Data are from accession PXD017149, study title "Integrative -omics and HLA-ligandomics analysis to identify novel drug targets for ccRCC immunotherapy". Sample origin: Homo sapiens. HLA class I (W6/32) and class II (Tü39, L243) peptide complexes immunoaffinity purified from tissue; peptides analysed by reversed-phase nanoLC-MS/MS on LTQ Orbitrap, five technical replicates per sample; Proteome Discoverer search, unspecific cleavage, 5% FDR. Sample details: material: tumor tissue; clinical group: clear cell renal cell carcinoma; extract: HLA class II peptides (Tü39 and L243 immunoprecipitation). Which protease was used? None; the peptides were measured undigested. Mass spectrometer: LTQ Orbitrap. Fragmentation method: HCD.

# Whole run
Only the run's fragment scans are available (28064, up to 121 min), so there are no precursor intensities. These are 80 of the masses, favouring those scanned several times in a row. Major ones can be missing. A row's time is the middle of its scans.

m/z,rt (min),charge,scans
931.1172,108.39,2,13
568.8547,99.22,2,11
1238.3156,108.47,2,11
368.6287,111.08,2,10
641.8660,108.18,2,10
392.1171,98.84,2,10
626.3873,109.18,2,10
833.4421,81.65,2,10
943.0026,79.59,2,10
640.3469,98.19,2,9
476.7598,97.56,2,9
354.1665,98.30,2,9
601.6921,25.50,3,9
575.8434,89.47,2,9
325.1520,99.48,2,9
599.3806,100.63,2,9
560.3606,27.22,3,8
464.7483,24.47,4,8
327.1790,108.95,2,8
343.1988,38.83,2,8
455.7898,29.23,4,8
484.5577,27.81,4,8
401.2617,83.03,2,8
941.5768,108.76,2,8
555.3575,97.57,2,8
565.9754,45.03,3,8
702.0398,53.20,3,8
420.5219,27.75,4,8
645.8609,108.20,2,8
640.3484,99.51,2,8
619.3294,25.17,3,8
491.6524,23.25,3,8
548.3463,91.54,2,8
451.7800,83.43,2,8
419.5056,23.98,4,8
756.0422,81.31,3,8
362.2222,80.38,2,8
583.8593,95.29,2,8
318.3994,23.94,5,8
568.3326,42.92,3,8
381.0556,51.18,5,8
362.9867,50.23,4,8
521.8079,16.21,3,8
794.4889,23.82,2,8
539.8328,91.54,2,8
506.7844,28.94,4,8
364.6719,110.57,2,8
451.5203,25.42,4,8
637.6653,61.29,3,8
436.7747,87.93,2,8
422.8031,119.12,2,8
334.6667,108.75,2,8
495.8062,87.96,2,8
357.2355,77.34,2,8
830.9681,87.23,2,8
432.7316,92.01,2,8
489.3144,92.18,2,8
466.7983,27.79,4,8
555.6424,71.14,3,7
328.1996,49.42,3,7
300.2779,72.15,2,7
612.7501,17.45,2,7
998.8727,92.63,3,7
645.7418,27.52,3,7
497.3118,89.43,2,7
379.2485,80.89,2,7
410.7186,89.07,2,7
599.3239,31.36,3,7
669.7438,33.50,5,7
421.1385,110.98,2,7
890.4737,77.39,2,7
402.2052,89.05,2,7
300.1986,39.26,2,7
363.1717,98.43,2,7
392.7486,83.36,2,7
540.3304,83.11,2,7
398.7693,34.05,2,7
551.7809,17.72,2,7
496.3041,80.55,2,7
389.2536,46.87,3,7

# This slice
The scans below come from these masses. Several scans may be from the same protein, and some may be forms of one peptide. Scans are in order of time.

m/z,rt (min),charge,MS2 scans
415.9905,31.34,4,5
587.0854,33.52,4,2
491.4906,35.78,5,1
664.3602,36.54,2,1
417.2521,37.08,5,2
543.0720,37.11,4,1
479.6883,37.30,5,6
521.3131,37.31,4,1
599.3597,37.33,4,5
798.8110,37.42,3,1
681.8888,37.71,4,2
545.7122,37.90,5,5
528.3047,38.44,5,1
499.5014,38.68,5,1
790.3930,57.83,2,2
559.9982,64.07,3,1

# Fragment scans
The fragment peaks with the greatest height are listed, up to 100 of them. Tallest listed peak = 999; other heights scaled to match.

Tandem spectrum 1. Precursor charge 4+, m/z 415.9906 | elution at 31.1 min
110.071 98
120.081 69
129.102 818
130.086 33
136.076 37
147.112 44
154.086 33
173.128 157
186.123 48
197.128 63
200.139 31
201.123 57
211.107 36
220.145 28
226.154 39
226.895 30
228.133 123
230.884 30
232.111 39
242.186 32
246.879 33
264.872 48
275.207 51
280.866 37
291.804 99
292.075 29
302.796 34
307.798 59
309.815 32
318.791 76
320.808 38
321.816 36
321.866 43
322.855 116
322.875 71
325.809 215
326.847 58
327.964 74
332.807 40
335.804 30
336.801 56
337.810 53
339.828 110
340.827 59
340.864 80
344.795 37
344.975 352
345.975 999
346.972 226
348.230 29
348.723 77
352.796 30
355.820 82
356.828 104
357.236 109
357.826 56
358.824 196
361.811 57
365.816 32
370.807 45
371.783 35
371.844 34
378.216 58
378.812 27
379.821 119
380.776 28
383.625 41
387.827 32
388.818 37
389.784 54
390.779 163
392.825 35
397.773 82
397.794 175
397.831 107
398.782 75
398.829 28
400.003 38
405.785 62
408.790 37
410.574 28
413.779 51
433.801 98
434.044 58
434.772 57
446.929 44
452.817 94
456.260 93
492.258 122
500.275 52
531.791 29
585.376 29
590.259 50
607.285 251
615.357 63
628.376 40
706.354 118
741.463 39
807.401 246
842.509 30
Peptide call: IKGKINSITVDNCKK
Probability: 90%
Fragment ions: 129.102: y1-H2O, 130.086: y1-NH3, 147.112: y1, 242.186: b2, 275.207: y2, 378.216: y3, 492.258: y4, 590.259: y5-NH3, 607.285: y5, 706.354: y6, 741.463: b7, 807.401: y7

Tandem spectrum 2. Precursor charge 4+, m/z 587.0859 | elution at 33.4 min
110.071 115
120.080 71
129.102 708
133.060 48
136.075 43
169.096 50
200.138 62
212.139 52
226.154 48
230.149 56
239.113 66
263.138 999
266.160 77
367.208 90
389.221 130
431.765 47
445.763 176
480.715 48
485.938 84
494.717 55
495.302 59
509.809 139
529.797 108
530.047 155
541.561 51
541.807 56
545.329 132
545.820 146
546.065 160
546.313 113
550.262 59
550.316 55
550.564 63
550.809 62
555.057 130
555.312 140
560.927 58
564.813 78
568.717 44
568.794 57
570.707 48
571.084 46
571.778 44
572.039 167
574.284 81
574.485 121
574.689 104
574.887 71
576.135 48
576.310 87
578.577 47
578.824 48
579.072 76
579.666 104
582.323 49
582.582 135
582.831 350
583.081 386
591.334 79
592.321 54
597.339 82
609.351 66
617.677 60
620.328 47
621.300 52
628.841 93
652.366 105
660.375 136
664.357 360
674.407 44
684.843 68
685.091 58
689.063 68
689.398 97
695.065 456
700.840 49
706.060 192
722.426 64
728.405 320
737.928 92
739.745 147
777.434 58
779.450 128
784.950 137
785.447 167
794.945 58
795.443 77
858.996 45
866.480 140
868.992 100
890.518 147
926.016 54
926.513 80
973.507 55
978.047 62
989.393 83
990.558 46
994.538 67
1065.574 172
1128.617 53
Peptide call: KTHKNPALKAQSGPVRSGPKPF
Probability: 99%
Fragment ions: 110.071: immonium H, 120.080: immonium F, 169.096: int(PA), 200.138: int(KA), 212.139: b2-H2O, 226.154: int(PK), 230.149: b2, 239.113: int(TH), 263.138: y2, 266.160: int(HK), 367.208: b3, 389.221: b7^2, 445.763: b8^2, 485.938: y14^3, 495.302: b4, 509.809: b9^2, 529.797: y20^4, 530.047: y20^4 13C, 545.329: b10^2, 555.057: y21^4, 555.312: y21^4 13C, 564.813: y11^2, 579.666: y17^3, 582.582: precursor-H2O^4, 582.831: precursor-NH3^4, 583.081: precursor-NH3^4 13C, 591.334: b5-H2O, 592.321: b5-NH3, 609.351: b5, 617.677: y18^3, 620.328: y12-NH3^2, 628.841: y12^2, 652.366: b19^3, 660.375: y19^3, 664.357: y13^2, 695.065: b20^3, 706.060: y20^3, 728.405: y14^2, 739.745: y21^3, 777.434: b7, 779.450: b15^2, 784.950: y15^2, 785.447: y15^2 13C, 868.992: y17^2, 890.518: b8, 926.016: y18^2, 926.513: y18^2 13C, 978.047: b19^2, 1128.617: y11

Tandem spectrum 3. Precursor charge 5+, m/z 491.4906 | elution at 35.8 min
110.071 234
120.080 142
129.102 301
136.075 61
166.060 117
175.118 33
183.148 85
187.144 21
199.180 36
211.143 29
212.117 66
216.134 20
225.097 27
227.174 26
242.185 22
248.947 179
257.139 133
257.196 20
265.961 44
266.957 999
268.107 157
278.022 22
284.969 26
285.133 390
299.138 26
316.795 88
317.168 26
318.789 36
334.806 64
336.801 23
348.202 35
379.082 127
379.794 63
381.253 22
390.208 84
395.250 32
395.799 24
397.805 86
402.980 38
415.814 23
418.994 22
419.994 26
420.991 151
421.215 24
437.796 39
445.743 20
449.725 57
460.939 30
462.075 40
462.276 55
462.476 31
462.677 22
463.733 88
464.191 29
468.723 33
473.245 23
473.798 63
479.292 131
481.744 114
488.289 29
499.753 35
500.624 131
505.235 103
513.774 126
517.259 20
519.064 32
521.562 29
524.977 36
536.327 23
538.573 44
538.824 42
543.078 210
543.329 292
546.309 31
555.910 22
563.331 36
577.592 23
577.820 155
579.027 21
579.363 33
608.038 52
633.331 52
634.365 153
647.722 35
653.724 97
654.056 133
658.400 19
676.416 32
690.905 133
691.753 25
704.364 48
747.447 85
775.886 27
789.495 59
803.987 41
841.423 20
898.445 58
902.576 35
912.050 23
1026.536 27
Peptide call: FHPLHSKIIIIKKGHAKDSQR
Probability: 99%
Fragment ions: 110.071: immonium H, 120.080: immonium F, 175.118: y1, 257.139: a2, 285.133: b2, 317.168: y5^2, 348.202: int(HPL), 390.208: y3, 421.215: y7^2, 449.725: y8^2, 460.939: y12^3, 462.075: y20^5, 462.276: y20^5 13C, 462.476: y20^5 13C2, 462.677: y20^5 13C3, 505.235: y4, 513.774: y9^2, 536.327: y14^3, 563.331: int(PLHSK), 577.820: y10^2, 579.027: y15^3, 579.363: y15^3 13C, 608.038: y16^3, 633.331: y5, 634.365: y11^2, 653.724: y17^3, 654.056: y17^3 13C, 690.905: y12^2, 704.364: y6, 747.447: y13^2, 803.987: y14^2, 841.423: y7, 898.445: y8, 1026.536: y9

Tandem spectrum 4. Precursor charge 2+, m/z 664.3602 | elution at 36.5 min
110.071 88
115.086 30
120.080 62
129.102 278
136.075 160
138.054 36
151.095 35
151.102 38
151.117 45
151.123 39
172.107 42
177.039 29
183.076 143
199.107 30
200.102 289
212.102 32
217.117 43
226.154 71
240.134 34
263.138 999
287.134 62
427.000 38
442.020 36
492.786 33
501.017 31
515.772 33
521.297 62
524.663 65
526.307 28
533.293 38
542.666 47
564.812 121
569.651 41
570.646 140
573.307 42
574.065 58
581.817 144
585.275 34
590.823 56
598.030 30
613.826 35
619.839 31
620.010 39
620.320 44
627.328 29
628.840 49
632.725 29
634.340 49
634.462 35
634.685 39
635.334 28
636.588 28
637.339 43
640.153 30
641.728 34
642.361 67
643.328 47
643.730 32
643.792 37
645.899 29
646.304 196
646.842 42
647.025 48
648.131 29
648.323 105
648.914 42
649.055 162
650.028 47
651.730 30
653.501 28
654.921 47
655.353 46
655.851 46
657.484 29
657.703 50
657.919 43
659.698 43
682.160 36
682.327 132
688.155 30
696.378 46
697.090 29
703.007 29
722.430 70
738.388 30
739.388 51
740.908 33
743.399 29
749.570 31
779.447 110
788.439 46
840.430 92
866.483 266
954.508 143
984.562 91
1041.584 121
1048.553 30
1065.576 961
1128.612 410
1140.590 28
Relative to scan 2, this peptide measures about 1017.61 Da lighter. Recurring here: scan 2's y2, y11, y11^2 and y12^2.
Peptide call: AQSGPVRSGPKPF
Probability: 99%
Fragment ions: 120.080: immonium F, 172.107: a2, 183.076: b2-NH3, 200.102: b2, 226.154: int(PK), 263.138: y2, 287.134: b3, 492.786: y9^2, 521.297: y10^2, 533.293: b11^2, 564.812: y11^2, 573.307: b12-NH3^2, 581.817: b12^2, 619.839: y12-H2O^2, 620.320: y12-NH3^2, 628.840: y12^2, 655.353: precursor-H2O^2, 655.851: precursor-NH3^2, 696.378: b7, 788.439: y7, 840.430: b9, 984.562: y9, 1041.584: y10, 1048.553: b11-NH3, 1065.576: b11, 1128.612: y11

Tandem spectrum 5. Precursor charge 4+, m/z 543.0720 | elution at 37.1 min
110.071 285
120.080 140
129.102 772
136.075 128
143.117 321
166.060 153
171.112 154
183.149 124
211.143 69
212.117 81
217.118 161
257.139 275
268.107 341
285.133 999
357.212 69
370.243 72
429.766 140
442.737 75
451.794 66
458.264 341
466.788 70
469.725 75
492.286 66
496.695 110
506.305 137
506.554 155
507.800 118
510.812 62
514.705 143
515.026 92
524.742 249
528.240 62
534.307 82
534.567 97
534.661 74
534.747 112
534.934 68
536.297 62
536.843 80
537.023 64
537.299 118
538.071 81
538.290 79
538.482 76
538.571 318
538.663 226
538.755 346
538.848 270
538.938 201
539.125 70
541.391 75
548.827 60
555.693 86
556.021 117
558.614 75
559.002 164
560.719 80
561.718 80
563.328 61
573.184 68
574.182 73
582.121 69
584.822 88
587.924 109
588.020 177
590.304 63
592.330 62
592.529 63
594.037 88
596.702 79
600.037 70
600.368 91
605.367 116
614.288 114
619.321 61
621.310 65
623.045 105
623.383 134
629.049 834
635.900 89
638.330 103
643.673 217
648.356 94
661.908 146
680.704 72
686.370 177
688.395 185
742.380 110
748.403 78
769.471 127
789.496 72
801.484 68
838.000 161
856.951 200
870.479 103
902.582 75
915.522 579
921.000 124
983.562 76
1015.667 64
Compared with scan 3, this peptide measures about 284.16 Da lighter. The peaks in common include scan 3's b2. Moved by the same mass, divided by the ion's charge: that scan's y8 to 614.288 (y6 here), y9 to 742.380 (y7 here), y11^2 to 492.286 (y9^2 here), y12^2 to 548.827 (y10^2 here), y13^2 to 605.367 (y11^2 here).
Peptide call: FHPLHSKIIIIKKGHAKDS
Probability: 99%
Fragment ions: 110.071: immonium H, 120.080: immonium F, 257.139: a2, 285.133: b2, 492.286: y9^2, 506.305: y18^4, 506.554: y18^4 13C, 538.571: precursor-H2O^4, 548.827: y10^2, 559.002: y15^3, 563.328: int(PLHSK), 596.702: y16^3, 605.367: y11^2, 614.288: y6, 629.049: y17^3, 661.908: y12^2, 742.380: y7, 769.471: y14^2, 838.000: y15^2, 870.479: y8, 983.562: y9

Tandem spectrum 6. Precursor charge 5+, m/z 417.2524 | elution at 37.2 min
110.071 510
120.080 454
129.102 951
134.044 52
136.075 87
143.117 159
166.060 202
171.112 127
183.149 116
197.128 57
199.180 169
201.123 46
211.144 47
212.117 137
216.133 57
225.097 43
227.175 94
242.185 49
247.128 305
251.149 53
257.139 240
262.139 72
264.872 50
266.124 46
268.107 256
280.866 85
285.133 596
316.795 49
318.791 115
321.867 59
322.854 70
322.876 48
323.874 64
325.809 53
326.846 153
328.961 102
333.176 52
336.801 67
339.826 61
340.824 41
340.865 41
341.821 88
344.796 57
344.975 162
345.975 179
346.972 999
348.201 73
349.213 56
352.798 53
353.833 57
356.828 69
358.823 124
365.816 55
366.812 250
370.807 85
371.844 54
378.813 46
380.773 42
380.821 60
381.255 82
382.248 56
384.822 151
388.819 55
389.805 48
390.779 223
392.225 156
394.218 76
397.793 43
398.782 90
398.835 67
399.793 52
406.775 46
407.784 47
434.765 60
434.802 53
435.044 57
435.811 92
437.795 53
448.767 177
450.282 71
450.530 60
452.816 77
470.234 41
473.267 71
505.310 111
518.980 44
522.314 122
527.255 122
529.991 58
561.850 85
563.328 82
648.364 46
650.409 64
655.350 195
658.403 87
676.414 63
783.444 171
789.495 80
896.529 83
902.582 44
Against scan 5, the neutral mass is about 87.03 Da lighter. Shared peaks include scan 5's b2. Shifted by that mass, divided by the ion's charge: that scan's y6 to 527.255 (y5 here), y7 to 655.350 (y6 here), y8 to 783.444 (y7 here), y9 to 896.529 (y8 here), y9^2 to 448.767 (y8^2 here).
Peptide call: FHPLHSKIIIIKKGHAKD
Probability: 99%
Fragment ions: 110.071: immonium H, 120.080: immonium F, 134.044: y1, 257.139: a2, 262.139: y2, 266.124: int(GHA), 285.133: b2, 333.176: y3, 348.201: int(HPL), 392.225: y7^2, 394.218: int(KGHA), 448.767: y8^2, 470.234: y4, 505.310: y9^2, 527.255: y5, 529.991: y14^3, 561.850: y10^2, 563.328: int(PLHSK), 655.350: y6, 676.414: int(PLHSKI), 783.444: y7, 896.529: y8

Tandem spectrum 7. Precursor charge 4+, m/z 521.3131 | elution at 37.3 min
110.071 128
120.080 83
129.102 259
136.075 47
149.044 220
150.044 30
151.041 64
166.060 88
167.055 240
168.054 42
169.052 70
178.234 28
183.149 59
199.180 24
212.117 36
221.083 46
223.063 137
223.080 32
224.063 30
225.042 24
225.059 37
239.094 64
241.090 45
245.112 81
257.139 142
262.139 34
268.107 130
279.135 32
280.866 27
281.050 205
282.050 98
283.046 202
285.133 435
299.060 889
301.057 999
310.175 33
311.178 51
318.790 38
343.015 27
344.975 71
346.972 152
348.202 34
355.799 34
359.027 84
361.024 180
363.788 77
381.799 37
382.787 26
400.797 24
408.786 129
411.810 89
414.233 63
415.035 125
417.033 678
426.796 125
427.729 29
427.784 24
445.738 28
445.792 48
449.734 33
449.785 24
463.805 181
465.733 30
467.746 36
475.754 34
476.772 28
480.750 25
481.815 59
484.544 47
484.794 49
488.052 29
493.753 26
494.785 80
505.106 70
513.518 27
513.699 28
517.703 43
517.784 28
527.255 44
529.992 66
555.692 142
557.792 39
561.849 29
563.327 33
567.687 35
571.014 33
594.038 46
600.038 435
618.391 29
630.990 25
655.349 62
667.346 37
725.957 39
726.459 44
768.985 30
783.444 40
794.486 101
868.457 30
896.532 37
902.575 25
The same neutral mass as scan 6, in a different charge state and at about the same time. Shared peaks include that scan's b2, y2, y5, y6, y7, y8, y10^2 and y14^3.
Peptide call: FHPLHSKIIIIKKGHAKD
Probability: 99%
Fragment ions: 110.071: immonium H, 120.080: immonium F, 245.112: y2-NH3, 257.139: a2, 262.139: y2, 285.133: b2, 484.544: y17^4, 484.794: y17^4 13C, 527.255: y5, 529.992: y14^3, 561.849: y10^2, 567.687: y15^3, 600.038: y16^3, 618.391: y11^2, 655.349: y6, 725.957: y13^2, 726.459: y13^2 13C, 783.444: y7, 794.486: y14^2, 896.532: y8

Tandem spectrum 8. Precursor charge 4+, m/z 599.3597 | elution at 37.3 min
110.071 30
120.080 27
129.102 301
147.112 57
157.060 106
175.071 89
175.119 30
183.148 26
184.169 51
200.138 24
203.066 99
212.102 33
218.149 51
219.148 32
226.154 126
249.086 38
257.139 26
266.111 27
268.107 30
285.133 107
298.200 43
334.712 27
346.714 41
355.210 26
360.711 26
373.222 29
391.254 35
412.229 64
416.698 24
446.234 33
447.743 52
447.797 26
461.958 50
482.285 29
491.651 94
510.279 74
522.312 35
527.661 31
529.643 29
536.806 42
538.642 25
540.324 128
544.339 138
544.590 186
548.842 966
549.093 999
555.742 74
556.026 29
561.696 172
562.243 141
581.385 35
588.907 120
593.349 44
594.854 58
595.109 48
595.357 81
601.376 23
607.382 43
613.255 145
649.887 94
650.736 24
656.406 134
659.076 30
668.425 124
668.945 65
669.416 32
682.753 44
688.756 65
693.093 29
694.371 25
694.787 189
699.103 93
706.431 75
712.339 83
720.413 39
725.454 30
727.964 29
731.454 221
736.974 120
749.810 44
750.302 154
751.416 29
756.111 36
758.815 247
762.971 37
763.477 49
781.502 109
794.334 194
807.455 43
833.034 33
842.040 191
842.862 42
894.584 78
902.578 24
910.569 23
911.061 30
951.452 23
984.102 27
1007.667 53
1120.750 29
Peptide call: SDPKFHPLHSKIIIIKKGHAK
Probability: 99%
Fragment ions: 110.071: immonium H, 120.080: immonium F, 129.102: y1-H2O, 147.112: y1, 175.071: a2, 200.138: y2-H2O, 203.066: b2, 218.149: y2, 334.712: y6^2, 355.210: y3, 373.222: int(PKF), 391.254: y7^2, 412.229: y4, 447.797: y8^2, 491.651: y13^3, 510.279: int(PKFH), 538.642: b14^3, 540.324: y5, 548.842: y19^4, 549.093: y19^4 13C, 561.696: y15^3, 594.854: precursor-H2O^4, 595.109: precursor-H2O^4 13C, 595.357: precursor-H2O^4 13C2, 607.382: y16^3, 656.406: y17^3, 668.425: y6, 694.371: b12^2, 699.103: y18^3, 712.339: b6, 720.413: int(PKFHPL), 727.964: y13-H2O^2, 731.454: y19^3, 736.974: y13^2, 781.502: y7, 807.455: b14^2, 833.034: y15-H2O^2, 842.040: y15^2, 894.584: y8, 910.569: y16^2, 984.102: y17^2, 1007.667: y9, 1120.750: y10

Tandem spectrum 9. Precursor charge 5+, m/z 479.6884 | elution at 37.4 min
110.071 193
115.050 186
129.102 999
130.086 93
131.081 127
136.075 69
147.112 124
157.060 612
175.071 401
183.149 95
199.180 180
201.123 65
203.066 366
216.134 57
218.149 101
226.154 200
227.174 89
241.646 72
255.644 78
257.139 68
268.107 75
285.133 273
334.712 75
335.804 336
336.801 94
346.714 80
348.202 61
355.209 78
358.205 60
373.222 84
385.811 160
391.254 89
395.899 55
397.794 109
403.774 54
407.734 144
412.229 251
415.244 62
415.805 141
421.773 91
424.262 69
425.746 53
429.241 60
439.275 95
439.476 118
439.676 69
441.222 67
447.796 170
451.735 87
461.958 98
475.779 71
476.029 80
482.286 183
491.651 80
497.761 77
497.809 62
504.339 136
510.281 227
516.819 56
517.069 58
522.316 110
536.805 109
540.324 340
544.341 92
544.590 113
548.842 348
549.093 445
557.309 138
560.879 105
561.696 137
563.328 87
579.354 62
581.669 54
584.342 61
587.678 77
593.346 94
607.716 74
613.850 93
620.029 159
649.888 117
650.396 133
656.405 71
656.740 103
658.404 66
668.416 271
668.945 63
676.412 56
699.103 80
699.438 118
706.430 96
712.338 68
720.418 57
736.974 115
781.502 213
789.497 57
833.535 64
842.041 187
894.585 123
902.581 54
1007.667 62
Same neutral mass as scan 8, at another charge and at about the same time. The peaks in common include that scan's y8^2, y9, y13^2, y13^3, y15^2, y15^3, y17^3 and y18^3.
Peptide call: SDPKFHPLHSKIIIIKKGHAK
Probability: 99%
Fragment ions: 110.071: immonium H, 129.102: y1-H2O, 130.086: y1-NH3, 147.112: y1, 175.071: a2, 201.123: y2-NH3, 203.066: b2, 218.149: y2, 334.712: y6^2, 348.202: int(HPL), 355.209: y3, 373.222: int(PKF), 391.254: y7^2, 412.229: y4, 439.275: y19^5, 439.476: y19^5 13C, 439.676: y19^5 13C2, 447.796: y8^2, 491.651: y13^3, 504.339: y9^2, 510.281: int(PKFH), 540.324: y5, 560.879: y10^2, 561.696: y15^3, 563.328: int(PLHSK), 656.405: y17^3, 656.740: y17^3 13C, 668.416: y6, 676.412: int(PLHSKI), 699.103: y18^3, 699.438: y18^3 13C, 712.338: b6, 720.418: int(PKFHPL), 736.974: y13^2, 781.502: y7, 833.535: y15-NH3^2, 842.041: y15^2, 894.585: y8, 1007.667: y9

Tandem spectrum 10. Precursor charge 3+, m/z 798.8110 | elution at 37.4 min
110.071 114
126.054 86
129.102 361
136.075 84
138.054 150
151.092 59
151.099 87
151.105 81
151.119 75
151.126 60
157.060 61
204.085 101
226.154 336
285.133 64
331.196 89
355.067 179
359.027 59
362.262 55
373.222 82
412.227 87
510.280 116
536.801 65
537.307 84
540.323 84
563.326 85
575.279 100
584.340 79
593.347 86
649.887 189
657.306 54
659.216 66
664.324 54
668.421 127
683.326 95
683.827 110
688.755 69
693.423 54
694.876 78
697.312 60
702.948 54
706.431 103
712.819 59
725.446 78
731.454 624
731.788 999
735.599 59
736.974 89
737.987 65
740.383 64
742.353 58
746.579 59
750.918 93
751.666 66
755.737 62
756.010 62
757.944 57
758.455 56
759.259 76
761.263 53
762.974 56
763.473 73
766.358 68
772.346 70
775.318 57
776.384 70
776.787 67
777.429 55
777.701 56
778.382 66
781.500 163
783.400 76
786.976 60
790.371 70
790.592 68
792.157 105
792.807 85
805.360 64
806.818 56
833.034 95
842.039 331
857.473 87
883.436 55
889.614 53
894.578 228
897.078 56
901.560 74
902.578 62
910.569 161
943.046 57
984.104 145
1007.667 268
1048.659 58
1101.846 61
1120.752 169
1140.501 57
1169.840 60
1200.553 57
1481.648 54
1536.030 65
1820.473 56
The same neutral mass as scan 8, at another charge and at about the same time. Shared peaks include that scan's y8, y9, y10, y13^2, y15^2, y16^2, y17^2 and y19^3.
Peptide call: SDPKFHPLHSKIIIIKKGHAK
Probability: 99%
Fragment ions: 110.071: immonium H, 129.102: y1-H2O, 373.222: int(PKF), 412.227: y4, 510.280: int(PKFH), 540.323: y5, 563.326: int(PLHSK), 575.279: b5, 668.421: y6, 731.454: y19^3, 731.788: y19^3 13C, 736.974: y13^2, 750.918: b13^2, 781.500: y7, 792.807: precursor-H2O^3, 833.034: y15-H2O^2, 842.039: y15^2, 894.578: y8, 901.560: y16-H2O^2, 910.569: y16^2, 984.104: y17^2, 1007.667: y9, 1120.752: y10

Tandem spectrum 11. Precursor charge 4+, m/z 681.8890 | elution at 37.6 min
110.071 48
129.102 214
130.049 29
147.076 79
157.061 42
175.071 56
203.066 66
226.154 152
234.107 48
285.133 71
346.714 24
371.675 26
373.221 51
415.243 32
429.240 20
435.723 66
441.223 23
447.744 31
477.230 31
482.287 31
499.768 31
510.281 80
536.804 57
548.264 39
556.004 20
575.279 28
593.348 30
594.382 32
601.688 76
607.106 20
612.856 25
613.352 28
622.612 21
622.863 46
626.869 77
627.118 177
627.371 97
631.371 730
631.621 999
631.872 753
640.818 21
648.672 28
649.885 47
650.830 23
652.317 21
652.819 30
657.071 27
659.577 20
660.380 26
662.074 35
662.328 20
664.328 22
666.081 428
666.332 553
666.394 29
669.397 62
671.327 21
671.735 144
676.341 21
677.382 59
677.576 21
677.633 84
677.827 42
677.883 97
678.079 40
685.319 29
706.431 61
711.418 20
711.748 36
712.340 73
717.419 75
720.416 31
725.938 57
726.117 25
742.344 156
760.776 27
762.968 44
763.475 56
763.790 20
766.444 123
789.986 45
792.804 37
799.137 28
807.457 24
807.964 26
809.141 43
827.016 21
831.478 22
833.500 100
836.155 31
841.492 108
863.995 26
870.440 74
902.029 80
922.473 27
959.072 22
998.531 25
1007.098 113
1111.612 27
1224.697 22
Compared with scan 10, the neutral mass is about 330.12 Da heavier. Shared peaks include that scan's b5. Shifted by that mass: scan 10's y4 to 742.344 (y7 here), y5 to 870.440 (y8 here), y6 to 998.531 (y9 here), y7 to 1111.612 (y10 here), y8 to 1224.697 (y11 here).
Peptide call: SDPKFHPLHSKIIIIKKGHAKDSQ
Probability: 99%
Fragment ions: 110.071: immonium H, 130.049: y1-NH3, 147.076: y1, 175.071: a2, 203.066: b2, 234.107: y2, 371.675: y7^2, 373.221: int(PKF), 435.723: y8^2, 477.230: y4, 499.768: y9^2, 510.281: int(PKFH), 548.264: y5, 556.004: y15^3, 575.279: b5, 601.688: y16^3, 607.106: y21^4, 612.856: y11^2, 613.352: y11^2 13C, 631.371: y22^4, 631.621: y22^4 13C, 631.872: y22^4 13C2, 669.397: y12^2, 671.735: y18^3, 677.382: precursor-H2O^4, 677.633: precursor-NH3^4, 677.883: precursor-NH3^4 13C, 685.319: y6, 712.340: b6, 717.419: y19^3, 720.416: int(PKFHPL), 725.938: y13^2, 742.344: y7, 766.444: y20^3, 789.986: y14^2, 792.804: b21^3, 807.457: b14^2, 807.964: b14^2 13C, 809.141: y21^3, 833.500: y15^2, 841.492: y22^3, 863.995: b15^2, 870.440: y8, 902.029: y16^2, 922.473: b8, 998.531: y9, 1007.098: y18^2, 1111.612: y10, 1224.697: y11

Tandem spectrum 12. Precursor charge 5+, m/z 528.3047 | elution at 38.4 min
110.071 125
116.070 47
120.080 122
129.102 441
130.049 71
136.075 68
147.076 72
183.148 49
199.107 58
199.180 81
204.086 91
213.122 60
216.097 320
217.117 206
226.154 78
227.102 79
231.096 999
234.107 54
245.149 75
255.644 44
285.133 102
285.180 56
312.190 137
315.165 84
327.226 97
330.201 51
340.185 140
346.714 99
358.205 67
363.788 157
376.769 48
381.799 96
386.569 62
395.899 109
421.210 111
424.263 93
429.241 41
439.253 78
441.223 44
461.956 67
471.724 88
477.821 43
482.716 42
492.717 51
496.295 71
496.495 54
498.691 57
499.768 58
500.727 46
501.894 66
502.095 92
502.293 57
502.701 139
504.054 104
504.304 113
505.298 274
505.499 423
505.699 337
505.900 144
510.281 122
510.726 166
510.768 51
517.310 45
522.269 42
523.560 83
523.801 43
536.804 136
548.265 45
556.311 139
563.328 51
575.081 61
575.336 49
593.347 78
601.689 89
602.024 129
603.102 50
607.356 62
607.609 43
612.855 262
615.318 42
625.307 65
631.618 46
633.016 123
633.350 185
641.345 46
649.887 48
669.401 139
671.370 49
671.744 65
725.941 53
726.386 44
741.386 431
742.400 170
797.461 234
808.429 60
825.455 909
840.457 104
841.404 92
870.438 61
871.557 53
Compared with scan 11, this peptide measures about 87.04 Da lighter. Shared peaks include scan 11's y2, y5, y8, y9^2, y11^2, y12^2, y13^2 and y16^3. Shifted by that mass: that scan's b6 to 625.307 (b5 here).
Peptide call: DPKFHPLHSKIIIIKKGHAKDSQ
Probability: 90%
Fragment ions: 110.071: immonium H, 120.080: immonium F, 130.049: y1-NH3, 147.076: y1, 216.097: y2-H2O, 234.107: y2, 499.768: y9^2, 505.298: y22^5, 505.499: y22^5 13C, 505.699: y22^5 13C2, 505.900: y22^5 13C3, 548.265: y5, 556.311: y10^2, 601.689: y16^3, 602.024: y16^3 13C, 612.855: y11^2, 625.307: b5, 669.401: y12^2, 725.941: y13^2, 870.438: y8

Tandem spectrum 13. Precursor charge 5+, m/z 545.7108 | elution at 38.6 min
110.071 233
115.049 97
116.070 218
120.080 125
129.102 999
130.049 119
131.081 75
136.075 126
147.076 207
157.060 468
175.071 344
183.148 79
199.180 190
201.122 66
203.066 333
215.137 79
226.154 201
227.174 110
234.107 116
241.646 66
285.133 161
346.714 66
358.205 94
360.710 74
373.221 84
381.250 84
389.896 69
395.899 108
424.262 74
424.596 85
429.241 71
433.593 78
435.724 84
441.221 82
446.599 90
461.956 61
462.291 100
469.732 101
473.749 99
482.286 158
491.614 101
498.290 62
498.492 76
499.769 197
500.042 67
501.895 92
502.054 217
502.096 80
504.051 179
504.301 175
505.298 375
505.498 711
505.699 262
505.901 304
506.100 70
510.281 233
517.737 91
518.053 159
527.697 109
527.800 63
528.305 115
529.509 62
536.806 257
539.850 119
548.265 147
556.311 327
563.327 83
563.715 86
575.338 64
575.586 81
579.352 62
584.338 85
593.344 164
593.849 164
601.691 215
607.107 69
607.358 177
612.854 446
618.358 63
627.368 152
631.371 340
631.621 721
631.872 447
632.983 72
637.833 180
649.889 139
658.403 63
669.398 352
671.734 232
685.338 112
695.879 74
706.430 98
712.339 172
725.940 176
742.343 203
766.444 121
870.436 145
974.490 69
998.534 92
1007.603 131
Same neutral mass as scan 11, in a different charge state. Recurring here: scan 11's y9, y9^2, y11^2, y12^2, y13^2, y16^3, y18^3 and y20^3.
Peptide call: SDPKFHPLHSKIIIIKKGHAKDSQ
Probability: 99%
Fragment ions: 110.071: immonium H, 120.080: immonium F, 130.049: y1-NH3, 147.076: y1, 175.071: a2, 203.066: b2, 234.107: y2, 373.221: int(PKF), 435.724: y8^2, 446.599: y12^3, 499.769: y9^2, 505.298: y22^5, 505.498: y22^5 13C, 505.699: y22^5 13C2, 505.901: y22^5 13C3, 510.281: int(PKFH), 528.305: y23^5, 548.265: y5, 556.311: y10^2, 563.327: int(PLHSK), 601.691: y16^3, 612.854: y11^2, 637.833: b11^2, 669.398: y12^2, 671.734: y18^3, 712.339: b6, 725.940: y13^2, 742.343: y7, 766.444: y20^3, 870.436: y8, 998.534: y9

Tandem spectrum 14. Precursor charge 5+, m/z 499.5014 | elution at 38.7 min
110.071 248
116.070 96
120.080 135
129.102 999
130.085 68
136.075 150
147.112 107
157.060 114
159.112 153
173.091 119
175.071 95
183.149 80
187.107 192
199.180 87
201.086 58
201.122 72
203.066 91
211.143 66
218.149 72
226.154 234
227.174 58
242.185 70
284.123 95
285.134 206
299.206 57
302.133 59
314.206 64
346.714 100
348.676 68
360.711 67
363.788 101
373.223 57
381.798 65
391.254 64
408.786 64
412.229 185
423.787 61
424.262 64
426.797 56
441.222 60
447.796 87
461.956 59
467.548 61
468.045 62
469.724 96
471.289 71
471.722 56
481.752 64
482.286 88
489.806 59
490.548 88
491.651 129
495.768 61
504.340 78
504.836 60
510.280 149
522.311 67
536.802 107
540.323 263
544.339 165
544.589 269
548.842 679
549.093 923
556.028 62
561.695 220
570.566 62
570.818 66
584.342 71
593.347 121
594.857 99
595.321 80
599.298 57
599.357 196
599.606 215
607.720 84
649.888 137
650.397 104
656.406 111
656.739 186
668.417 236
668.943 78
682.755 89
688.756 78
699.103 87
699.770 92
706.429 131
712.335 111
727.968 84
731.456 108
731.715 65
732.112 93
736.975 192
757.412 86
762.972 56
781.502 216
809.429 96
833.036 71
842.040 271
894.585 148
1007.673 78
Against scan 10, this peptide measures about 99.06 Da heavier. Recurring here: scan 10's y5, y6, y7, y8, y9, y13^2, y15^2 and y19^3.
Peptide call: VSDPKFHPLHSKIIIIKKGHAK
Probability: 99%
Fragment ions: 110.071: immonium H, 120.080: immonium F, 129.102: y1-H2O, 130.085: y1-NH3, 147.112: y1, 159.112: a2, 187.107: b2, 201.122: y2-NH3, 218.149: y2, 284.123: b3-H2O, 302.133: b3, 373.223: int(PKF), 391.254: y7^2, 412.229: y4, 447.796: y8^2, 491.651: y13^3, 504.340: y9^2, 510.280: int(PKFH), 540.323: y5, 561.695: y15^3, 656.406: y17^3, 656.739: y17^3 13C, 668.417: y6, 699.103: y18^3, 727.968: y13-H2O^2, 731.456: y19^3, 736.975: y13^2, 781.502: y7, 833.036: y15-H2O^2, 842.040: y15^2, 894.585: y8, 1007.673: y9

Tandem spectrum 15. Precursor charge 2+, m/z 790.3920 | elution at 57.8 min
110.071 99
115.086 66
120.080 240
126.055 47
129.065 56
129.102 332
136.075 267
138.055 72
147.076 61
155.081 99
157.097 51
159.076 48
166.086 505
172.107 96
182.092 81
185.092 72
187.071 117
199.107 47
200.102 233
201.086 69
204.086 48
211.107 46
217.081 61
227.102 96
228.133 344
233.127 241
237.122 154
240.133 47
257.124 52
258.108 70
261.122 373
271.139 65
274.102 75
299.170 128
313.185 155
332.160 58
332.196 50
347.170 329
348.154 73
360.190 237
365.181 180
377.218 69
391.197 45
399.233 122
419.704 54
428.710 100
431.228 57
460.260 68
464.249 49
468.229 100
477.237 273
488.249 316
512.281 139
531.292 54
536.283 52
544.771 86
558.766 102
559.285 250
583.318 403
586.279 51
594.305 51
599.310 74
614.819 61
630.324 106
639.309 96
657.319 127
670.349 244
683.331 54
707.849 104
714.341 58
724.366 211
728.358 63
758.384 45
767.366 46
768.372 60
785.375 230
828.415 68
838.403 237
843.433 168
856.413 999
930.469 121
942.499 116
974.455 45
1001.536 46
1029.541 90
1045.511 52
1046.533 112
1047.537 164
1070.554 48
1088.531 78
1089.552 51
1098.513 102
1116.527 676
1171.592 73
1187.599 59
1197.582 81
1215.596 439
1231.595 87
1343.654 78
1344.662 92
Peptide call: ADSPSKAGAAPYVQAF
Probability: 99%
Fragment ions: 120.080: immonium F, 129.065: int(AG), 136.075: immonium Y, 157.097: int(SP-CO), 159.076: a2, 166.086: y1, 172.107: int(QA-CO), 185.092: int(SP), 187.071: b2, 200.102: int(QA), 228.133: int(VQ), 233.127: int(PY-CO), 237.122: y2, 240.133: int(AAP), 261.122: int(PY), 271.139: int(AGAA), 274.102: b3, 299.170: int(VQA), 313.185: int(PSK), 332.160: int(APY), 347.170: y3-H2O, 348.154: y3-NH3, 360.190: int(PYV), 365.181: y3, 391.197: int(YVQ), 419.704: b10-H2O^2, 428.710: b10^2, 431.228: int(APYV), 464.249: y4, 468.229: b11-H2O^2, 477.237: b11^2, 488.249: int(PYVQ), 512.281: int(PSKAGA), 558.766: b12^2, 559.285: int(PYVQA), 586.279: b6, 639.309: b7-H2O, 657.319: b7, 707.849: b15^2, 714.341: b8, 724.366: y6, 767.366: b9-H2O, 785.375: b9, 828.415: a10, 838.403: b10-H2O, 856.413: b10, 1088.531: a12, 1098.513: b12-H2O, 1116.527: b12, 1187.599: a13, 1197.582: b13-H2O, 1215.596: b13, 1343.654: b14, 1344.662: b14 13C

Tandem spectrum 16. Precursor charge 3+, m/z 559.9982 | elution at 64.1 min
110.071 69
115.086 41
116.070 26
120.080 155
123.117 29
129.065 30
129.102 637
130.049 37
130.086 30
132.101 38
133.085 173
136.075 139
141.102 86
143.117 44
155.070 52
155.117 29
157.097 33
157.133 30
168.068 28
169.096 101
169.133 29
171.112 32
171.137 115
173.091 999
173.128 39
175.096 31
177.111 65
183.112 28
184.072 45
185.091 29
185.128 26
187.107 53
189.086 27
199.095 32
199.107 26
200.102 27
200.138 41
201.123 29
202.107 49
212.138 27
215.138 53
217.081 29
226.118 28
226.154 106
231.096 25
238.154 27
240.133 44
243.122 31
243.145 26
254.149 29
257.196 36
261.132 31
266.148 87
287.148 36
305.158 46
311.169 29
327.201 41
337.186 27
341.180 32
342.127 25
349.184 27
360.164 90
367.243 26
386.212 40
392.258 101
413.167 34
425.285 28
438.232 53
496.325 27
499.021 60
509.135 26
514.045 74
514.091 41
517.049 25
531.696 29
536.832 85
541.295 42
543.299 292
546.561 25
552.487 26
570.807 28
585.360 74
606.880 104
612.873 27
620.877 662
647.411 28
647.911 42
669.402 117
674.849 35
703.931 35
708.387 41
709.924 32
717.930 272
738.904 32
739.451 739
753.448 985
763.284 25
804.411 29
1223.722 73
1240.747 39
Peptide call: VSRLRAYLLPAPPAPG
Probability: 90%
Fragment ions: 136.075: immonium Y, 169.096: b2-H2O, 173.091: y2, 187.107: b2, 226.118: y3-H2O, 266.148: int(PAP), 337.186: int(APPA), 341.180: y4, 438.232: y5, 536.832: b9^2, 585.360: b10^2, 620.877: b11^2, 669.402: b12^2, 717.930: b13^2, 753.448: b14^2, 1223.722: b11-NH3, 1240.747: b11

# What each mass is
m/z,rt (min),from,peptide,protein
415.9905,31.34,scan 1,IKGKINSITVDNCKK,CAP1
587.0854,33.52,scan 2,KTHKNPALKAQSGPVRSGPKPF,CAP1
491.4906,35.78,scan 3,FHPLHSKIIIIKKGHAKDSQR,IGFBP3
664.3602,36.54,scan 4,AQSGPVRSGPKPF,CAP1
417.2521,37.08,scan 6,FHPLHSKIIIIKKGHAKD,IGFBP3
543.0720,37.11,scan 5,FHPLHSKIIIIKKGHAKDS,IGFBP3
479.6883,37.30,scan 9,SDPKFHPLHSKIIIIKKGHAK,IGFBP3
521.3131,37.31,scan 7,FHPLHSKIIIIKKGHAKD,IGFBP3
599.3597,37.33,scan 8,SDPKFHPLHSKIIIIKKGHAK,IGFBP3
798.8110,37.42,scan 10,SDPKFHPLHSKIIIIKKGHAK,IGFBP3
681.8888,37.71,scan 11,SDPKFHPLHSKIIIIKKGHAKDSQ,IGFBP3
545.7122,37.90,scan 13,SDPKFHPLHSKIIIIKKGHAKDSQ,IGFBP3
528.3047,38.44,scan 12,DPKFHPLHSKIIIIKKGHAKDSQ,IGFBP3
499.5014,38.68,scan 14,VSDPKFHPLHSKIIIIKKGHAK,IGFBP3
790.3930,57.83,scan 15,ADSPSKAGAAPYVQAF,CAP1
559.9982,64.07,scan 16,VSRLRAYLLPAPPAPG,IGFBP3

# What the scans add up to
- Scans 1, 2, 4 and 15: 4 peptides of Adenylyl cyclase-associated protein 1 (CAP1, Q01518). These scans cover residues 32-47, 279-300 and 363-377 of its 475 residues.
- Scans 3, 5, 6, 7, 8, 9, 10, 11, 12, 13, 14 and 16: 8 peptides of Insulin-like growth factor-binding protein 3 (IGFBP3, P17936). These scans cover residues 120-135 and 160-185 of its 291 residues.